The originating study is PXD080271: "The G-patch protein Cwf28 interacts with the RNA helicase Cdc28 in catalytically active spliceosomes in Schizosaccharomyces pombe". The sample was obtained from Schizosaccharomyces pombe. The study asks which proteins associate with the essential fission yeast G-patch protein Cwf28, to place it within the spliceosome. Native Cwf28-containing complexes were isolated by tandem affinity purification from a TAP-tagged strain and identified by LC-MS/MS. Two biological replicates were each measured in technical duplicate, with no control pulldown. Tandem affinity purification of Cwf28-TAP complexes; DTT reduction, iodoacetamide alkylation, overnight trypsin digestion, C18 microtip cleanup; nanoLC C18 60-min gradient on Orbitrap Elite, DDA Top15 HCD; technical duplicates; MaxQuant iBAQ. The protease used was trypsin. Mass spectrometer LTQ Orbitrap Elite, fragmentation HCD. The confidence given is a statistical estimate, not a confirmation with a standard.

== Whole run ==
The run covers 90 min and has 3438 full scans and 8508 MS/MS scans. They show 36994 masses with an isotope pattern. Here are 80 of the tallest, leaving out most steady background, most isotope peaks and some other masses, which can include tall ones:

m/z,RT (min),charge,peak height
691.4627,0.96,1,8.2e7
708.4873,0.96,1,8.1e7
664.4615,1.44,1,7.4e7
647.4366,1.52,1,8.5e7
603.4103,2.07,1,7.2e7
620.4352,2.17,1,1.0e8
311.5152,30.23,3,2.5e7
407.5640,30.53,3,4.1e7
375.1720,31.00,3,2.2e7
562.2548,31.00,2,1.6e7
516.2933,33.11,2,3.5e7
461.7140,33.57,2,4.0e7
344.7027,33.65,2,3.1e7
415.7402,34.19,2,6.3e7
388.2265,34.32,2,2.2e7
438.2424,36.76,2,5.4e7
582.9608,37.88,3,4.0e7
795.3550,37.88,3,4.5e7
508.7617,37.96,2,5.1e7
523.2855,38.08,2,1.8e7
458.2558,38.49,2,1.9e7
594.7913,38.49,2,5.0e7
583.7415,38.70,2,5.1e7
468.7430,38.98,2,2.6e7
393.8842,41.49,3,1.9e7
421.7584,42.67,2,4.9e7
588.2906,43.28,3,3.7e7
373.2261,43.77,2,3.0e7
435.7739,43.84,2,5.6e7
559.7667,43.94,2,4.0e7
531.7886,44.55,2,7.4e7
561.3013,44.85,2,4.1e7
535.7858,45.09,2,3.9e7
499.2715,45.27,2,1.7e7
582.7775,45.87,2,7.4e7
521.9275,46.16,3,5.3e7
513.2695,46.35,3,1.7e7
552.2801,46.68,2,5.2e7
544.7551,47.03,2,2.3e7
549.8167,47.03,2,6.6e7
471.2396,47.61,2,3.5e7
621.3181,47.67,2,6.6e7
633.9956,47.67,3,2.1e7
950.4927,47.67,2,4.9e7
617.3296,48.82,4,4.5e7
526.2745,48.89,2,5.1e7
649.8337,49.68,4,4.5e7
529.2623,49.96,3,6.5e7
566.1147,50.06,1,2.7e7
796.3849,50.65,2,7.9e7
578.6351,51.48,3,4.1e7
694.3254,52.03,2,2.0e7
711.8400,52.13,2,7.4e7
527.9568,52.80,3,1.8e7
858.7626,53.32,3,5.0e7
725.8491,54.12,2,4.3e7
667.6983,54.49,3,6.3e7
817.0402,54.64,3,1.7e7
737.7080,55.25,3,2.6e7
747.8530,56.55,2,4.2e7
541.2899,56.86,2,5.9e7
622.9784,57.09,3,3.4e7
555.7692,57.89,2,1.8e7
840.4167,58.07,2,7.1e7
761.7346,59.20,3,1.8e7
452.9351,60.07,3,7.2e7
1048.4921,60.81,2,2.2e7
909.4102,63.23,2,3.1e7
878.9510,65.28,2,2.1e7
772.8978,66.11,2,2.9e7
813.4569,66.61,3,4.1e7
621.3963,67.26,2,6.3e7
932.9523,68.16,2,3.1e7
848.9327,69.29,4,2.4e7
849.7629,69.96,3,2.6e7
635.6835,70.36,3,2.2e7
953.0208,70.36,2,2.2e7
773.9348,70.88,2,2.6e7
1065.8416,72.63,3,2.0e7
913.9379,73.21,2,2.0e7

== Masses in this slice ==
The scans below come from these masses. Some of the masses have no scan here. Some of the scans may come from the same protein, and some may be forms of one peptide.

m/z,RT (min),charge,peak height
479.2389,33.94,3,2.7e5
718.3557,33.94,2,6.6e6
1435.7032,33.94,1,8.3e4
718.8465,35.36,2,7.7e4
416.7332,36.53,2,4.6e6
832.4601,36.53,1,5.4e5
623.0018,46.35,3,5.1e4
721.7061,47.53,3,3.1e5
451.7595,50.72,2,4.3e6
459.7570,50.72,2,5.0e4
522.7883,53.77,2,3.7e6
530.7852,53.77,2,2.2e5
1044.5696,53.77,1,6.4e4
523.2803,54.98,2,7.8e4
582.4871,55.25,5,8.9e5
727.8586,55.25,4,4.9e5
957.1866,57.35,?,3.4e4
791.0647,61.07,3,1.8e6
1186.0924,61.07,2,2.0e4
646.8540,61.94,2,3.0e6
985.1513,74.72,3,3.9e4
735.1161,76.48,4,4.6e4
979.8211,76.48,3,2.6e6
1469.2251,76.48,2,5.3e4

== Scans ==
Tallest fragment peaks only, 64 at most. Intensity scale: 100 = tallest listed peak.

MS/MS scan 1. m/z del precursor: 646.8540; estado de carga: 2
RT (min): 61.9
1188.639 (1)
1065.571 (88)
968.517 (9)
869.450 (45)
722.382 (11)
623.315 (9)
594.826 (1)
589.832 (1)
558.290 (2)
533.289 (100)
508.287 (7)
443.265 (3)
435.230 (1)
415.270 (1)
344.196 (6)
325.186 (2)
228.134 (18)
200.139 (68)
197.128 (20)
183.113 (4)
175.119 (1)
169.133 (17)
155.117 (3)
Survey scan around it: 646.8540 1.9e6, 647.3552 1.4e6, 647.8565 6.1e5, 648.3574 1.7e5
Interpreted peaks: {"175.119": "y1 +R", "508.287": "y4 +GLY", "623.315": "y5 +D", "722.382": "y6 +V", "869.450": "y7 +F", "435.230": "y7++", "968.517": "y8 +V", "1065.571": "y9 +P", "533.289": "y9++", "589.832": "y10++ +I", "228.134": "b2 +NI", "325.186": "b3 +P", "200.139": "a2", "169.133": "PV-CO internal", "197.128": "PV internal", "344.196": "PVF internal", "443.265": "PVFV internal", "558.290": "PVFVD internal"}
Best candidate: NIPVFVDGLYR
Assignment confidence: confident, 99%
Protein: Elongator complex protein 1 (elp1, O59704)

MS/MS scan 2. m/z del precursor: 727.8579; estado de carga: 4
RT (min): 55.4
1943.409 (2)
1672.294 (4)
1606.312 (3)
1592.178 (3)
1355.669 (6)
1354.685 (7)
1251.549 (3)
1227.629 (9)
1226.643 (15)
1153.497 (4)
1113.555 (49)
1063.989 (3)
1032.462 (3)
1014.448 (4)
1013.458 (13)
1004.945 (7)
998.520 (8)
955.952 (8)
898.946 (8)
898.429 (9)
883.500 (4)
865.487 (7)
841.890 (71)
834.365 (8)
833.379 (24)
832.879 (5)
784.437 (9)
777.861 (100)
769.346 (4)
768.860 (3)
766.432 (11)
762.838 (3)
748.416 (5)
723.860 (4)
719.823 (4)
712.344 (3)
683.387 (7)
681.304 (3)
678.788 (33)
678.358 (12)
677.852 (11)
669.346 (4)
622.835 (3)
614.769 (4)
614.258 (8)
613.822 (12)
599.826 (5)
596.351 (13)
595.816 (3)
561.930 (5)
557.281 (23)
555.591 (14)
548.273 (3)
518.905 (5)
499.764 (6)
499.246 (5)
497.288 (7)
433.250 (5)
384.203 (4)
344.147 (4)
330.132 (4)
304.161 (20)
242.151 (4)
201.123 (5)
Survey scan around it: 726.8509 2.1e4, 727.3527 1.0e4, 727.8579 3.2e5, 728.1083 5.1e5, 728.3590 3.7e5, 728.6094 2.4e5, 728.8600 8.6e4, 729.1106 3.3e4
Interpreted peaks: {"304.161": "y2 +ER", "712.344": "y5 +RHD", "499.246": "y8++ +AVD", "678.788": "y11++ +EDD", "777.861": "y13++ +VV", "518.905": "y13+++", "841.890": "y14++ +Q", "898.429": "y15++ +L", "955.952": "y16++ +D", "1013.458": "y17++ +D", "384.203": "b3 +FVH", "497.288": "b4 +L", "596.351": "b5 +V", "683.387": "b6 +S", "784.437": "b7 +T", "883.500": "b8 +V", "998.520": "b9 +D", "499.764": "b9++", "1113.555": "b10 +D", "557.281": "b10++", "1226.643": "b11 +L", "613.822": "b11++", "1354.685": "b12 +Q", "677.852": "b12++", "898.946": "b16++", "719.823": "y12-NH3++", "768.860": "y13-H2O++", "769.346": "y13-NH3++", "832.879": "y14-H2O++", "833.379": "y14-NH3++", "1004.945": "y17-NH3++", "766.432": "b7-H2O", "865.487": "b8-H2O", "433.250": "b8-H2O++", "548.273": "b10-H2O++", "669.346": "b12-NH3++", "201.123": "TV internal", "242.151": "LQ internal", "344.147": "DDL internal", "678.358": "b12++ isotope"}
Best candidate: FVHLVSTVDDLQVVEDDAVDRHDER
Assignment confidence: confident, 99%
Protein: Elongator complex protein 1 (elp1, O59704)

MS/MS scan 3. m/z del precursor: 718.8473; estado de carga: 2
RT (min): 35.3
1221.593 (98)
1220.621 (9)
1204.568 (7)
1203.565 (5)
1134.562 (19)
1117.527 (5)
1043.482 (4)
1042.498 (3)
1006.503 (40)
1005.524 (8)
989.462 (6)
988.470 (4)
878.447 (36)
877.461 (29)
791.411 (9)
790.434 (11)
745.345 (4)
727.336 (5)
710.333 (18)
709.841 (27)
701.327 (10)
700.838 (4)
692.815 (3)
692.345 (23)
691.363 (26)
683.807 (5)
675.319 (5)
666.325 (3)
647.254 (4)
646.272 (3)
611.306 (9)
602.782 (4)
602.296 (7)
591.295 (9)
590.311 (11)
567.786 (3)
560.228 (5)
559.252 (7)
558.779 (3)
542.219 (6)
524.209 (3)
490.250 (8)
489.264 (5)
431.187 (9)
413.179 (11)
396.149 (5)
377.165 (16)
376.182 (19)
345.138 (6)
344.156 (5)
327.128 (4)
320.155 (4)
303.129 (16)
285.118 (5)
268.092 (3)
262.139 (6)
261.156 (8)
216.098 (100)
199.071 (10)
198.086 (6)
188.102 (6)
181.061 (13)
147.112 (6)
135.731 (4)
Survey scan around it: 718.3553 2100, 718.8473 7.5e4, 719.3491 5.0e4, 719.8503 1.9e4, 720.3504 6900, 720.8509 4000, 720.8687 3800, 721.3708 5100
Interpreted peaks: {"147.112": "y1 +K", "262.139": "y2 +N(deam)", "377.165": "y3 +D", "490.250": "y4 +I", "591.295": "y5 +T", "692.345": "y6 +T", "791.411": "y7 +V", "878.447": "y8 +S", "1006.503": "y9 +Q", "1134.562": "y10 +Q", "567.786": "y10++", "1221.593": "y11 +S", "611.306": "y11++", "216.098": "b2 +SQ", "303.129": "b3 +S", "431.187": "b4 +Q", "559.252": "b5 +Q", "646.272": "b6 +S", "745.345": "b7 +V", "1117.527": "y10-NH3", "558.779": "y10-H2O++", "1204.568": "y11-NH3", "602.296": "y11-H2O++", "602.782": "y11-NH3++", "666.325": "y12-H2O++", "198.086": "b2-H2O", "199.071": "b2-NH3", "285.118": "b3-H2O", "413.179": "b4-H2O", "542.219": "b5-NH3", "727.336": "b7-H2O", "188.102": "a2", "709.841": "parent-H2O++", "710.333": "parent-NH3++", "344.156": "QSQ internal"}
Best candidate: SQSQQSVTTIDN(deam)K
Assignment confidence: probable, 95%
Protein: Elongator complex protein 1 (elp1, O59704)

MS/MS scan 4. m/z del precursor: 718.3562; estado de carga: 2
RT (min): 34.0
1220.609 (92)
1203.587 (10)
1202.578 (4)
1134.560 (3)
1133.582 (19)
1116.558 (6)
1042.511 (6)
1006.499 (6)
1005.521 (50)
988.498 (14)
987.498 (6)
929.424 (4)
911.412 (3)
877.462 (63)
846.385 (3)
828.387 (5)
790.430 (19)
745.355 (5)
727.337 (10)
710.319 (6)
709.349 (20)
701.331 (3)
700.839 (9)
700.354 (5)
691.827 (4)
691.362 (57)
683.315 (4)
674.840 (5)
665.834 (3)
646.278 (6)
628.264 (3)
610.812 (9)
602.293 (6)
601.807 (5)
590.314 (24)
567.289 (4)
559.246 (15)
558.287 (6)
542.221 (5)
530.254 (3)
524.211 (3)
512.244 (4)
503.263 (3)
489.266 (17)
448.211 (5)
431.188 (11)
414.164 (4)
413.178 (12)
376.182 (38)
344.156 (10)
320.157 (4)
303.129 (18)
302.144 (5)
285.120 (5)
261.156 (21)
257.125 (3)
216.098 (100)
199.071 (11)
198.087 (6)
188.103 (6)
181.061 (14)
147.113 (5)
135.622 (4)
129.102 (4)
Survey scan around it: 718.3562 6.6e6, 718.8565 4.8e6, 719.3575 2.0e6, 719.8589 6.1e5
Compared with scan 3, this peptide measures about 0.98 Da lighter. Shared peaks include scan 3's b2, b3, b4, b5, b6 and y1. Moved by the same mass: scan 3's y2 to 261.156, y3 to 376.182, y4 to 489.266, y5 to 590.314, y6 to 691.362.
Interpreted peaks: {"147.113": "y1 +K", "261.156": "y2 +N", "376.182": "y3 +D", "489.266": "y4 +I", "590.314": "y5 +T", "691.362": "y6 +T", "790.430": "y7 +V", "877.462": "y8 +S", "1005.521": "y9 +Q", "503.263": "y9++", "1133.582": "y10 +Q", "567.289": "y10++", "1220.609": "y11 +S", "610.812": "y11++", "674.840": "y12++ +Q", "216.098": "b2 +SQ", "303.129": "b3 +S", "431.188": "b4 +Q", "559.246": "b5 +Q", "646.278": "b6 +S", "129.102": "y1-H2O", "988.498": "y9-NH3", "1116.558": "y10-NH3", "558.287": "y10-H2O++", "1203.587": "y11-NH3", "601.807": "y11-H2O++", "602.293": "y11-NH3++", "665.834": "y12-H2O++", "198.087": "b2-H2O", "199.071": "b2-NH3", "285.120": "b3-H2O", "413.178": "b4-H2O", "414.164": "b4-NH3", "542.221": "b5-NH3", "628.264": "b6-H2O", "727.337": "b7-H2O", "828.387": "b8-H2O", "929.424": "b9-H2O", "1042.511": "b10-H2O", "188.103": "a2", "709.349": "parent-H2O++", "257.125": "QQ internal", "344.156": "QSQ internal"}
Best candidate: SQSQQSVTTIDNK
Assignment confidence: confident, 99%
Protein: Elongator complex protein 1 (elp1, O59704)

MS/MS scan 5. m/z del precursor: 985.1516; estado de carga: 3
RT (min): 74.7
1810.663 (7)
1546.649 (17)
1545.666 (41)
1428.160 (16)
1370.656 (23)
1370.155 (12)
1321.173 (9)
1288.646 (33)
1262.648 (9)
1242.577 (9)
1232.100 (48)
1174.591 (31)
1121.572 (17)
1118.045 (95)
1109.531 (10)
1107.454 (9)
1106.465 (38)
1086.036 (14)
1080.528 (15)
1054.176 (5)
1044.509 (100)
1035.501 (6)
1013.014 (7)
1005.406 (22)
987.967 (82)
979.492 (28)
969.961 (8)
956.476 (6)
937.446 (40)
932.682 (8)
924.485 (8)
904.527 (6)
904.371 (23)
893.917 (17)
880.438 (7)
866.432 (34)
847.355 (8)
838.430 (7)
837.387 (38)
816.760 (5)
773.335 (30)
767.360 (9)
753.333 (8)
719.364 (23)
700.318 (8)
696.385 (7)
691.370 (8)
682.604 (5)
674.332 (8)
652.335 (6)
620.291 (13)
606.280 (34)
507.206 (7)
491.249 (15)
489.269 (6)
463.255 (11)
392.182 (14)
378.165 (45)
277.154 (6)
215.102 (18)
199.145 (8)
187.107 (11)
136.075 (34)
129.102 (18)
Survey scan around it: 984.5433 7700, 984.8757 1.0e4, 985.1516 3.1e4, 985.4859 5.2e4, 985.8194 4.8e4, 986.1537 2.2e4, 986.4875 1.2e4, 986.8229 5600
Interpreted peaks: {"700.318": "y6", "847.355": "y7 +M(ox)", "904.371": "y8 +G", "1005.406": "y9 +T", "1106.465": "y10 +T", "1545.666": "y14", "773.335": "y14++", "837.387": "y15++ +K", "893.917": "y16++ +L", "937.446": "y17++ +S", "987.967": "y18++ +T", "1044.509": "y19++ +L", "1118.045": "y20++ +F", "1174.591": "y21++ +L", "1232.100": "y22++ +D", "1288.646": "y23++ +L", "1370.155": "y24++ +Y", "215.102": "b2 +VD", "378.165": "b3 +Y", "491.249": "b4 +L", "606.280": "b5 +D", "719.364": "b6 +L", "866.432": "b7 +F", "924.485": "b16++", "129.102": "y1-H2O", "1035.501": "y19-H2O++", "1109.531": "y20-NH3++", "1262.648": "b11-H2O", "696.385": "b12-NH3++", "187.107": "a2", "463.255": "a4", "691.370": "a6", "838.430": "a7", "979.492": "parent-NH3+++", "277.154": "YL internal", "392.182": "DYL internal", "489.269": "LDLF internal", "507.206": "DYLD internal", "136.075": "imm(Y)", "1370.656": "y24++ isotope"}
Best candidate: VDYLDLFLTSLKPENVTTGM(ox)YSDTSK
Assignment confidence: confident, 99%
Protein: Elongator complex protein 1 (elp1, O59704)

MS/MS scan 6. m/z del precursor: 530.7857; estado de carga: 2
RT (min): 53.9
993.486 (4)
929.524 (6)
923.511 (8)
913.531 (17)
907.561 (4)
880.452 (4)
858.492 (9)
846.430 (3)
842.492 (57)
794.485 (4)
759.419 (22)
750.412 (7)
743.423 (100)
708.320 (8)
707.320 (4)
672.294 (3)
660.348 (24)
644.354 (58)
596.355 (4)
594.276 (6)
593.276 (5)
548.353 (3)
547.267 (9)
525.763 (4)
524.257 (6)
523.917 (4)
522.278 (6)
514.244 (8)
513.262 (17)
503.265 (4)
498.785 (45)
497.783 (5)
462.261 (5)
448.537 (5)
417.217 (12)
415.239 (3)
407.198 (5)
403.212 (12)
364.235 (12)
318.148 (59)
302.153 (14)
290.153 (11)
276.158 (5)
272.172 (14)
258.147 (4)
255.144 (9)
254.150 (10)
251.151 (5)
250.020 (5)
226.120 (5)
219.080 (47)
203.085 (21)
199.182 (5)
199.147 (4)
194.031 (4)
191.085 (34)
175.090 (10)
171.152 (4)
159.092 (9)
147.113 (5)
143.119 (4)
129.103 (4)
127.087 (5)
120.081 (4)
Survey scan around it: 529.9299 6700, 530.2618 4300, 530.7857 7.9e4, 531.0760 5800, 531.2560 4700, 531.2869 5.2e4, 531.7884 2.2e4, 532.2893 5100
Interpreted peaks: {"272.172": "y2 +PR", "403.212": "y3 +M", "644.354": "y5 +LQ", "743.423": "y6 +V", "842.492": "y7 +V", "913.531": "y8 +A", "219.080": "b2 +M(ox)A", "318.148": "b3 +V", "417.217": "b4 +V", "255.144": "y2-NH3", "513.262": "y4-H2O", "514.244": "y4-NH3", "254.150": "b3-CH4SO", "191.085": "a2", "290.153": "a3", "498.785": "parent-CH4SO++", "522.278": "parent-NH3++"}
Best candidate: M(ox)AVVLQMPR
Assignment confidence: confident, 99%
Protein: Elongator complex protein 1 (elp1, O59704)

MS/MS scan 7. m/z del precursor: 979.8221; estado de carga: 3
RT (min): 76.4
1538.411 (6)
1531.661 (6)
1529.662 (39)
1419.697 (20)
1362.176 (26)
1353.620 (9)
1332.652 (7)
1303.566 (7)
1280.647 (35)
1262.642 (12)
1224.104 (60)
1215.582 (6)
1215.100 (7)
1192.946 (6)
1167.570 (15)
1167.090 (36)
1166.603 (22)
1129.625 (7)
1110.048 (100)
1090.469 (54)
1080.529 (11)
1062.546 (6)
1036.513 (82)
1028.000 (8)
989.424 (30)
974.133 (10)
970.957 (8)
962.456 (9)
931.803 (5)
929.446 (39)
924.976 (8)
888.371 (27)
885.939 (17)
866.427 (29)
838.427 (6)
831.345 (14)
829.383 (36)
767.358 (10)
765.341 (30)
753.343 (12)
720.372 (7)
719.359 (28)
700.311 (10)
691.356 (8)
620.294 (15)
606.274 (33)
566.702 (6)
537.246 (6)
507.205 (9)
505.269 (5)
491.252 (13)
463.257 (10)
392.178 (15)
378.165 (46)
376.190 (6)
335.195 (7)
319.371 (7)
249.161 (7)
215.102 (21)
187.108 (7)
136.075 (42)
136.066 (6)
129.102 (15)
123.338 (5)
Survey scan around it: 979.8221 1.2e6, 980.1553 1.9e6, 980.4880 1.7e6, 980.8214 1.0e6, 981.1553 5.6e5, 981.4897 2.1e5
Compared with scan 5, this peptide measures about 15.99 Da lighter. Recurring here: that scan's b2, b3, b4, b5, b6, b7 and y6. Moved by the same mass, divided by the ion's charge: scan 5's y8 to 888.371, y9 to 989.424, y10 to 1090.469, y14 to 1529.662, y14++ to 765.341.
Interpreted peaks: {"335.195": "y3 +TSK", "537.246": "y5 +SD", "700.311": "y6 +Y", "831.345": "y7 +M", "888.371": "y8 +G", "989.424": "y9 +T", "1090.469": "y10 +T", "1303.566": "y12 +NV", "1529.662": "y14 +PE", "765.341": "y14++", "829.383": "y15++ +K", "885.939": "y16++ +L", "929.446": "y17++ +S", "1036.513": "y19++ +LT", "1110.048": "y20++ +F", "1166.603": "y21++ +L", "1224.104": "y22++ +D", "1280.647": "y23++ +L", "1362.176": "y24++ +Y", "1419.697": "y25++ +D", "215.102": "b2 +VD", "378.165": "b3 +Y", "491.252": "b4 +L", "606.274": "b5 +D", "719.359": "b6 +L", "866.427": "b7 +F", "129.102": "y1-H2O", "970.957": "y18-H2O++", "1028.000": "y19-NH3++", "1215.100": "y22-H2O++", "1215.582": "y22-NH3++", "1062.546": "b9-H2O", "187.108": "a2", "463.257": "a4", "838.427": "a7", "974.133": "parent-NH3+++", "392.178": "DYL internal", "505.269": "YLDL internal", "507.205": "DYLD internal", "136.075": "imm(Y)"}
Best candidate: VDYLDLFLTSLKPENVTTGMYSDTSK
Assignment confidence: confident, 99%
Protein: Elongator complex protein 1 (elp1, O59704)

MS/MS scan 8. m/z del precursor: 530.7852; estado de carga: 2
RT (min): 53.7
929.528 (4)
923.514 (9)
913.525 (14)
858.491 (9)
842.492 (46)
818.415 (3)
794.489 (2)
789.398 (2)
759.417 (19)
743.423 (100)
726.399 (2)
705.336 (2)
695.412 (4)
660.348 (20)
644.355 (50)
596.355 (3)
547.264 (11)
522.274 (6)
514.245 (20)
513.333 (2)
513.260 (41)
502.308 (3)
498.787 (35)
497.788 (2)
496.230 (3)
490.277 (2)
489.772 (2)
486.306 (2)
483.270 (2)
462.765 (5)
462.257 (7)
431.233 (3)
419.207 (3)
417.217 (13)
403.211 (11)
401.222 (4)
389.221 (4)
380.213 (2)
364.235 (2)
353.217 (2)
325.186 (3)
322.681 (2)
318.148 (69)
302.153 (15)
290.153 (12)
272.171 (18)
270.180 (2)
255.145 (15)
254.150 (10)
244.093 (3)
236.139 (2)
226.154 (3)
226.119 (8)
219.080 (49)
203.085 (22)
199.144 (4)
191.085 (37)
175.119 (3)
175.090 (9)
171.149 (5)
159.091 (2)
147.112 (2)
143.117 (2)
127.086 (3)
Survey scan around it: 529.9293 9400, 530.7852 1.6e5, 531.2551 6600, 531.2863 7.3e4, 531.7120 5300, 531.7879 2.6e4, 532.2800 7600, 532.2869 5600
Same precursor as scan 6 and at about the same time. The peaks in common include that scan's b3, b4, y2, y3, y5, y6, y7 and y8.
Interpreted peaks: {"175.119": "y1 +R", "272.171": "y2 +P", "403.211": "y3 +M", "644.355": "y5 +LQ", "322.681": "y5++", "743.423": "y6 +V", "842.492": "y7 +V", "913.525": "y8 +A", "219.080": "b2 +M(ox)A", "318.148": "b3 +V", "417.217": "b4 +V", "789.398": "b7 +LQM", "255.145": "y2-NH3", "513.260": "y4-H2O", "514.245": "y4-NH3", "726.399": "y6-NH3", "254.150": "b3-CH4SO", "353.217": "b4-CH4SO", "191.085": "a2", "290.153": "a3", "389.221": "a4", "498.787": "parent-CH4SO++", "522.274": "parent-NH3++", "171.149": "VV-CO internal", "199.144": "VV internal", "270.180": "AVV internal"}
Best candidate: M(ox)AVVLQMPR
Assignment confidence: confident, 99%
Protein: Elongator complex protein 1 (elp1, O59704)

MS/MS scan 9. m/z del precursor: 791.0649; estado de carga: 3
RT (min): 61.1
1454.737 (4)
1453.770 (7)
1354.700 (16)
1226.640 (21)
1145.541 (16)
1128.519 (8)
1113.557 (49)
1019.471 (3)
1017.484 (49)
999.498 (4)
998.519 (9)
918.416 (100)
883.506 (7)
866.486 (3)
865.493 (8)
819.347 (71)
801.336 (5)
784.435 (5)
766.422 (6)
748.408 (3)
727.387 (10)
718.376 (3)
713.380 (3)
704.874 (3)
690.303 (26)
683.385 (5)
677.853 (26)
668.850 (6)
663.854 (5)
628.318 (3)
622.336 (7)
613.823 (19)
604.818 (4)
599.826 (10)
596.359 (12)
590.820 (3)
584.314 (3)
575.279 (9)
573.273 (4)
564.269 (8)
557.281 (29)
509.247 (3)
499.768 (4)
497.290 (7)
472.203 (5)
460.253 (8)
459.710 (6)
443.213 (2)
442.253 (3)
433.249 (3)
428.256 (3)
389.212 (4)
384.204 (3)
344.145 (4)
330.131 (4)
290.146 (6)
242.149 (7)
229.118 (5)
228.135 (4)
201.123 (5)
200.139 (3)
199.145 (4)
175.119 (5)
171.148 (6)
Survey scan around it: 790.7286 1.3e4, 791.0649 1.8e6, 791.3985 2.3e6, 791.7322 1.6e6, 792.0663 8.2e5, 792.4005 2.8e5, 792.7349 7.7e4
Relative to scan 2, this peptide measures about 537.23 Da lighter. Recurring here: that scan's b9, b9++, b10, b10++, b11, b11++, b12 and b12++. Moved by the same mass, divided by the ion's charge: scan 2's y5 to 175.119 (y1 here), y13++ to 509.247 (y9++ here), y14++ to 573.273 (y10++ here).
Interpreted peaks: {"175.119": "y1 +R", "290.146": "y2 +D", "389.212": "y3 +V", "460.253": "y4 +A", "575.279": "y5 +D", "690.303": "y6 +D", "819.347": "y7 +E", "918.416": "y8 +V", "459.710": "y8++", "1017.484": "y9 +V", "509.247": "y9++", "1145.541": "y10 +Q", "573.273": "y10++", "384.204": "b3 +FVH", "497.290": "b4 +L", "596.359": "b5 +V", "683.385": "b6 +S", "784.435": "b7 +T", "883.506": "b8 +V", "442.253": "b8++", "998.519": "b9 +D", "499.768": "b9++", "1113.557": "b10 +D", "557.281": "b10++", "1226.640": "b11 +L", "613.823": "b11++", "1354.700": "b12 +Q", "677.853": "b12++", "1453.770": "b13 +V", "727.387": "b13++", "801.336": "y7-H2O", "1128.519": "y10-NH3", "564.269": "y10-H2O++", "766.422": "b7-H2O", "865.493": "b8-H2O", "433.249": "b8-H2O++", "604.818": "b11-H2O++", "668.850": "b12-H2O++", "718.376": "b13-H2O++", "171.148": "VV-CO internal", "199.145": "VV internal", "200.139": "QV-CO internal", "201.123": "TV internal", "228.135": "QV internal", "229.118": "DL internal", "242.149": "LQ internal", "330.131": "VDD internal", "344.145": "DDL internal", "443.213": "VDDL internal", "472.203": "DDLQ internal"}
Best candidate: FVHLVSTVDDLQVVEDDAVDR
Assignment confidence: confident, 99%
Protein: Elongator complex protein 1 (elp1, O59704)

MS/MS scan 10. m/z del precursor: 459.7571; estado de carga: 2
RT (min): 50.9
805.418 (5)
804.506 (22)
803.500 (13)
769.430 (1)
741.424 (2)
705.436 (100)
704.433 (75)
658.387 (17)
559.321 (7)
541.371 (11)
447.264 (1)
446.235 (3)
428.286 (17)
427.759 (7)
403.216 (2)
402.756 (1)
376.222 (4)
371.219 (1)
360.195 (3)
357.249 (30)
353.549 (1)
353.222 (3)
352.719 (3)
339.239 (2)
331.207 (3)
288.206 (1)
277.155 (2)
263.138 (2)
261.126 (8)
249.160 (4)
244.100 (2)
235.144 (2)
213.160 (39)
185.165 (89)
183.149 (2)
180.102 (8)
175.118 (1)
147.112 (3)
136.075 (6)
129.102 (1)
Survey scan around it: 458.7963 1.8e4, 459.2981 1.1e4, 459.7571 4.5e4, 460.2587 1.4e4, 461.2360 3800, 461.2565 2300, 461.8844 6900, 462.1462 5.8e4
Interpreted peaks: {"175.118": "y1 +R", "331.207": "y3 +GV", "446.235": "y4 +D", "559.321": "y5 +L", "658.387": "y6 +V", "805.418": "y7 +M(ox)", "403.216": "y7++", "261.126": "b2 +IM(ox)", "360.195": "b3 +V", "741.424": "y7-CH4SO", "371.219": "y7-CH4SO++", "427.759": "parent-CH4SO++"}
Best candidate: IM(ox)VLDGVR
Assignment confidence: probable, 90%
Protein: Elongator complex protein 1 (elp1, O59704)
Looks chimeric with: IVYIAPLK, 2+, precursor 458.80. Ions: y1 147.112, b2 213.160, y3 357.249, b3 376.222, y4 428.286, y5 541.371, y6 704.433, y7 803.500

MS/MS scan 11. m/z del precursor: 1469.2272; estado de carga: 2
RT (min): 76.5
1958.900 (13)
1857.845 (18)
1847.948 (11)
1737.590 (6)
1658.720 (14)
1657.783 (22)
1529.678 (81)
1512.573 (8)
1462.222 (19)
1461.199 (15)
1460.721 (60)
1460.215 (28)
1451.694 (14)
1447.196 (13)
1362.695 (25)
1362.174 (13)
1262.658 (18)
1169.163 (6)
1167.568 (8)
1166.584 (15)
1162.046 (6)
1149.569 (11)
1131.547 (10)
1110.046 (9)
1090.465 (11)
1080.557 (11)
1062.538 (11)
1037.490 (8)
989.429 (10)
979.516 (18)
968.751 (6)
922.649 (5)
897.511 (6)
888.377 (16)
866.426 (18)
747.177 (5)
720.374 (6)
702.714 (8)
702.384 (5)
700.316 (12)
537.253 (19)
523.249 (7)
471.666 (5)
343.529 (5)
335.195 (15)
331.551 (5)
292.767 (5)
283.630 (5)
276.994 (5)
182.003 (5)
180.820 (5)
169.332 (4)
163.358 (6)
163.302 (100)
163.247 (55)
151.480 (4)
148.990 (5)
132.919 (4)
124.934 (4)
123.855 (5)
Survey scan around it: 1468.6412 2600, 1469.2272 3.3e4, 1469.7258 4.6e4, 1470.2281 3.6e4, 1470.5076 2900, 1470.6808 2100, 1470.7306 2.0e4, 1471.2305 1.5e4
The same neutral mass as scan 7, at another charge and at about the same time. The peaks in common include scan 7's y6, y8, y9, y10, y14, y20++, y21++ and y24++.
Interpreted peaks: {"335.195": "y3 +TSK", "537.253": "y5 +SD", "700.316": "y6 +Y", "888.377": "y8 +GM", "989.429": "y9 +T", "1090.465": "y10 +T", "1529.678": "y14", "1657.783": "y15 +K", "1958.900": "y18 +TSL", "1110.046": "y20++ +FL", "1166.584": "y21++ +L", "1362.174": "y24++ +YLD", "866.426": "b7", "979.516": "b8 +L", "1080.557": "b9 +T", "1847.948": "b16", "1062.538": "b9-H2O", "1149.569": "b10-H2O", "1262.658": "b11-H2O", "1460.215": "parent-H2O++", "1460.721": "parent-NH3++"}
Best candidate: VDYLDLFLTSLKPENVTTGMYSDTSK
Assignment confidence: confident, 99%
Protein: Elongator complex protein 1 (elp1, O59704)

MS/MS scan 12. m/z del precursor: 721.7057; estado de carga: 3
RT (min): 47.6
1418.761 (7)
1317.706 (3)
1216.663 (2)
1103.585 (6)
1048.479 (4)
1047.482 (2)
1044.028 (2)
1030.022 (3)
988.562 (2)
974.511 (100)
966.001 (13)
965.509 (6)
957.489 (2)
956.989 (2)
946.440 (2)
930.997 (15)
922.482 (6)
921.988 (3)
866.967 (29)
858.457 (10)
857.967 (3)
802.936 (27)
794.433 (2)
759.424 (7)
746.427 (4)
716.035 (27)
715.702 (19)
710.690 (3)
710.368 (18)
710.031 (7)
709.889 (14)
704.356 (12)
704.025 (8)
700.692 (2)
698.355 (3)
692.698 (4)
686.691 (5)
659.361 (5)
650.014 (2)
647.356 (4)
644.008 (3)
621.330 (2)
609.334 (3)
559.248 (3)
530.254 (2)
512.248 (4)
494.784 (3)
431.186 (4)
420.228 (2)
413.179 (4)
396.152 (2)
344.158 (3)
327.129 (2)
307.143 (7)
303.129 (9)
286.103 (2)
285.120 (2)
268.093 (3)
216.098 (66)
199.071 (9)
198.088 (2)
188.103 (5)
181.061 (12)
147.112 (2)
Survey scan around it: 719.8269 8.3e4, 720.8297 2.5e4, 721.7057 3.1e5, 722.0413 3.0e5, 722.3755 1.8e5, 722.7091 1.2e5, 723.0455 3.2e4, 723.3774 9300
Against scan 4, the neutral mass is about 727.40 Da heavier. The peaks in common include scan 4's b2, b3, b4, b5 and y1. Shifted by that mass: scan 4's y2 to 988.562 (y8 here), y3 to 1103.585 (y9 here), y4 to 1216.663 (y10 here), y5 to 1317.706 (y11 here), y6 to 1418.761 (y12 here).
Interpreted peaks: {"147.112": "y1 +K", "307.143": "y2 +C(cam)", "420.228": "y3 +L", "647.356": "y5 +NL", "746.427": "y6 +V", "988.562": "y8 +NK", "494.784": "y8++", "1103.585": "y9 +D", "1216.663": "y10 +I", "1317.706": "y11 +T", "659.361": "y11++", "1418.761": "y12 +T", "709.889": "y12++", "759.424": "y13++ +V", "802.936": "y14++ +S", "866.967": "y15++ +Q", "930.997": "y16++ +Q", "974.511": "y17++ +S", "650.014": "y17+++", "692.698": "y18+++ +Q", "216.098": "b2 +SQ", "303.129": "b3 +S", "431.186": "b4 +Q", "559.248": "b5 +Q", "794.433": "y14-NH3++", "857.967": "y15-H2O++", "858.457": "y15-NH3++", "921.988": "y16-H2O++", "922.482": "y16-NH3++", "965.509": "y17-H2O++", "966.001": "y17-NH3++", "1030.022": "y18-NH3++", "198.088": "b2-H2O", "199.071": "b2-NH3", "285.120": "b3-H2O", "286.103": "b3-NH3", "413.179": "b4-H2O", "188.103": "a2", "715.702": "parent-H2O+++", "716.035": "parent-NH3+++", "344.158": "QSQ internal"}
Best candidate: SQSQQSVTTIDNKVNLLC(cam)K
Assignment confidence: confident, 99%
Protein: Elongator complex protein 1 (elp1, O59704)

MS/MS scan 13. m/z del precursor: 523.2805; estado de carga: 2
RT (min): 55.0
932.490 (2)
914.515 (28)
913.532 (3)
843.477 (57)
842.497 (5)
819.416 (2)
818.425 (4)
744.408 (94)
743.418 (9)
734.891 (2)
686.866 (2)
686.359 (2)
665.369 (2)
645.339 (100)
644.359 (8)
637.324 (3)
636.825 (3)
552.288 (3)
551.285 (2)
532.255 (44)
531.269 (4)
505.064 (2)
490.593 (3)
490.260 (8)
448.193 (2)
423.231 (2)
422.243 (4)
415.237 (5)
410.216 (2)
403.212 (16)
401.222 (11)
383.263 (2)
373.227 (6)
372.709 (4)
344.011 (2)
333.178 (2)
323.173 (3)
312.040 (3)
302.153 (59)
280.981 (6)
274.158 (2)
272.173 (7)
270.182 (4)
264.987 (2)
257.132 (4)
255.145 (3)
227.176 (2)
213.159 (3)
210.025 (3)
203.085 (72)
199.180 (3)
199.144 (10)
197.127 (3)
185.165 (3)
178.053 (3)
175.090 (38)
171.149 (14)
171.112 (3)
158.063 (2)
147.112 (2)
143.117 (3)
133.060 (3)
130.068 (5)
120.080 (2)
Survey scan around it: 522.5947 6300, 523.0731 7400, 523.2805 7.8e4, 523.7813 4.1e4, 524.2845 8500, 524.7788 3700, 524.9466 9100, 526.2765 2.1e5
Interpreted peaks: {"272.173": "y2 +PR", "403.212": "y3 +M", "532.255": "y4 +Q(deam)", "645.339": "y5 +L", "323.173": "y5++", "744.408": "y6 +V", "372.709": "y6++", "843.477": "y7 +V", "422.243": "y7++", "914.515": "y8 +A", "203.085": "b2 +MA", "302.153": "b3 +V", "401.222": "b4 +V", "255.145": "y2-NH3", "175.090": "a2", "274.158": "a3", "373.227": "a4", "143.117": "AV-CO internal", "171.112": "AV internal", "171.149": "VV-CO internal", "185.165": "VL-CO internal", "199.144": "VV internal", "213.159": "VL internal", "270.182": "AVV internal", "383.263": "AVVL internal"}
Best candidate: MAVVLQ(deam)MPR
Assignment confidence: confident, 99%
Protein: Elongator complex protein 1 (elp1, O59704)

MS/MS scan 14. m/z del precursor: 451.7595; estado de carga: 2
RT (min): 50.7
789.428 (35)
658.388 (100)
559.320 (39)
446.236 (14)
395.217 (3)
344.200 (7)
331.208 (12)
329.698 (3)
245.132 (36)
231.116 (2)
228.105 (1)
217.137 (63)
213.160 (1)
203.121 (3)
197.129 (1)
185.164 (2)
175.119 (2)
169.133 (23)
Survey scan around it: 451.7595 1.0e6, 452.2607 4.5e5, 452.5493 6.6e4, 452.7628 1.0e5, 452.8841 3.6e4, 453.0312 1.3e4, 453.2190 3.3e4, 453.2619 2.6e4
Relative to scan 10, the neutral mass is about 16.00 Da lighter. Recurring here: that scan's y1, y3, y4, y5 and y6. Moved by the same mass, divided by the ion's charge: scan 10's b2 to 245.132, b3 to 344.200, y7 to 789.428, y7++ to 395.217.
Interpreted peaks: {"175.119": "y1 +R", "331.208": "y3 +GV", "446.236": "y4 +D", "559.320": "y5 +L", "658.388": "y6 +V", "329.698": "y6++", "789.428": "y7 +M", "395.217": "y7++", "245.132": "b2 +IM", "344.200": "b3 +V", "217.137": "a2", "185.164": "VL-CO internal", "203.121": "MV-CO internal", "213.160": "VL internal", "231.116": "MV internal"}
Best candidate: IMVLDGVR
Assignment confidence: confident, 99%
Protein: Elongator complex protein 1 (elp1, O59704)

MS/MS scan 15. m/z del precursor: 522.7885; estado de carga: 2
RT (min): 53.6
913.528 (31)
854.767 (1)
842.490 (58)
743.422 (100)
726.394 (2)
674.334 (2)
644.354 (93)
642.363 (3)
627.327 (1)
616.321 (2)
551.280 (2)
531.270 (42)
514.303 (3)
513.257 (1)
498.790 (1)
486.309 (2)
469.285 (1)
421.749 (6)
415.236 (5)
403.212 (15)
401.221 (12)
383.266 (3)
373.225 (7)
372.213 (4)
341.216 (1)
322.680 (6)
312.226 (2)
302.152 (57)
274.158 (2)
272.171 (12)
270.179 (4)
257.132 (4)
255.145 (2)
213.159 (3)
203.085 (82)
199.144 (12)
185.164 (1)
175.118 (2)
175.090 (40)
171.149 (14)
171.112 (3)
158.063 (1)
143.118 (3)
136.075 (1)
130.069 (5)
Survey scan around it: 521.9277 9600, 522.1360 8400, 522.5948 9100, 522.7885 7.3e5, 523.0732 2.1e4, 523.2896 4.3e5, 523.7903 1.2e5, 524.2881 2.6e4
Relative to scan 13, this peptide measures about 0.98 Da lighter. The peaks in common include that scan's b2, b3, b4, y2 and y3. Shifted by that mass, divided by the ion's charge: scan 13's y4 to 531.270, y5 to 644.354, y5++ to 322.680, y6 to 743.422, y6++ to 372.213.
Interpreted peaks: {"175.118": "y1 +R", "272.171": "y2 +P", "403.212": "y3 +M", "531.270": "y4 +Q", "644.354": "y5 +L", "322.680": "y5++", "743.422": "y6 +V", "372.213": "y6++", "842.490": "y7 +V", "421.749": "y7++", "913.528": "y8 +A", "203.085": "b2 +MA", "302.152": "b3 +V", "401.221": "b4 +V", "514.303": "b5 +L", "642.363": "b6 +Q", "255.145": "y2-NH3", "513.257": "y4-H2O", "627.327": "y5-NH3", "726.394": "y6-NH3", "175.090": "a2", "274.158": "a3", "373.225": "a4", "486.309": "a5", "143.118": "AV-CO internal", "171.112": "AV internal", "171.149": "VV-CO internal", "185.164": "VL-CO internal", "199.144": "VV internal", "213.159": "VL internal", "270.179": "AVV internal", "312.226": "VVL internal", "341.216": "VLQ internal", "383.266": "AVVL internal"}
Best candidate: MAVVLQMPR
Assignment confidence: confident, 99%
Protein: Elongator complex protein 1 (elp1, O59704)

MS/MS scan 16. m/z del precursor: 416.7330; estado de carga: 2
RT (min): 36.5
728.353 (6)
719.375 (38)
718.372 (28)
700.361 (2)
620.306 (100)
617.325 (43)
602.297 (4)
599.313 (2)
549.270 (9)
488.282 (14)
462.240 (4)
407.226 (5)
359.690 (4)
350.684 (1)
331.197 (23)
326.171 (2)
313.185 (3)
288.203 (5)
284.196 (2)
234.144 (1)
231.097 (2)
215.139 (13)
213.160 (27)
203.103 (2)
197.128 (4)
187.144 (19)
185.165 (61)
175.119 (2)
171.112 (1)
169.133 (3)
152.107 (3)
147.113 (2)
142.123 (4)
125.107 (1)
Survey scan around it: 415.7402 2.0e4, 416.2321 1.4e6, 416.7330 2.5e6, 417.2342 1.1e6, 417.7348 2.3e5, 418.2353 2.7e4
Interpreted peaks: {"147.113": "y1 +K", "234.144": "y2 +S", "331.197": "y3 +P", "462.240": "y4 +M", "549.270": "y5 +S", "620.306": "y6 +A", "719.375": "y7 +V", "213.160": "b2 +IV", "284.196": "b3 +A", "313.185": "y3-H2O", "602.297": "y6-H2O", "185.165": "a2", "171.112": "VA internal"}
Best candidate: IVASMPSK
Assignment confidence: confident, 99%
Protein: Elongator complex protein 1 (elp1, O59704)

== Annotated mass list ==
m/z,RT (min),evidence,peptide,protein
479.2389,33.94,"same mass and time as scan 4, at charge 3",SQSQQSVTTIDNK,elp1
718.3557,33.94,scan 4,SQSQQSVTTIDNK,elp1
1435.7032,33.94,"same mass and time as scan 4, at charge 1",SQSQQSVTTIDNK,elp1
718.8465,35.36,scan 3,SQSQQSVTTIDN(deam)K,elp1
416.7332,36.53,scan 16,IVASMPSK,elp1
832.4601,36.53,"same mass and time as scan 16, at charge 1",IVASMPSK,elp1
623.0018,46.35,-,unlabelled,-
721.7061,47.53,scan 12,SQSQQSVTTIDNKVNLLC(cam)K,elp1
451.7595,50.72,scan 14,IMVLDGVR,elp1
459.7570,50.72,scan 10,IM(ox)VLDGVR,elp1
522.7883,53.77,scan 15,MAVVLQMPR,elp1
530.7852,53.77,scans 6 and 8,M(ox)AVVLQMPR,elp1
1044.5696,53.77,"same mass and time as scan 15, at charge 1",MAVVLQMPR,elp1
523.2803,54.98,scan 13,MAVVLQ(deam)MPR,elp1
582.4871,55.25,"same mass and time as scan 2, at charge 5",FVHLVSTVDDLQVVEDDAVDRHDER,elp1
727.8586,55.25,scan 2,FVHLVSTVDDLQVVEDDAVDRHDER,elp1
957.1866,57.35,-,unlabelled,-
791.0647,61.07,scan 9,FVHLVSTVDDLQVVEDDAVDR,elp1
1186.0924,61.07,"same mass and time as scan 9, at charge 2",FVHLVSTVDDLQVVEDDAVDR,elp1
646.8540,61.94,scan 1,NIPVFVDGLYR,elp1
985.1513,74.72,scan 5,VDYLDLFLTSLKPENVTTGM(ox)YSDTSK,elp1
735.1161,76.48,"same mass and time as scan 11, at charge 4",VDYLDLFLTSLKPENVTTGMYSDTSK,elp1
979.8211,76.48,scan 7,VDYLDLFLTSLKPENVTTGMYSDTSK,elp1
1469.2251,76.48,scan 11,VDYLDLFLTSLKPENVTTGMYSDTSK,elp1

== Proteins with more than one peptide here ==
- Scans 1, 2, 3, 4, 5, 6, 7, 8, 9, 10, 11, 12, 13, 14, 15 and 16: 9 peptides of Elongator complex protein 1 (elp1, O59704). These scans cover residues 613-637, 647-663, 673-680 and 716-771 of its 1253 residues.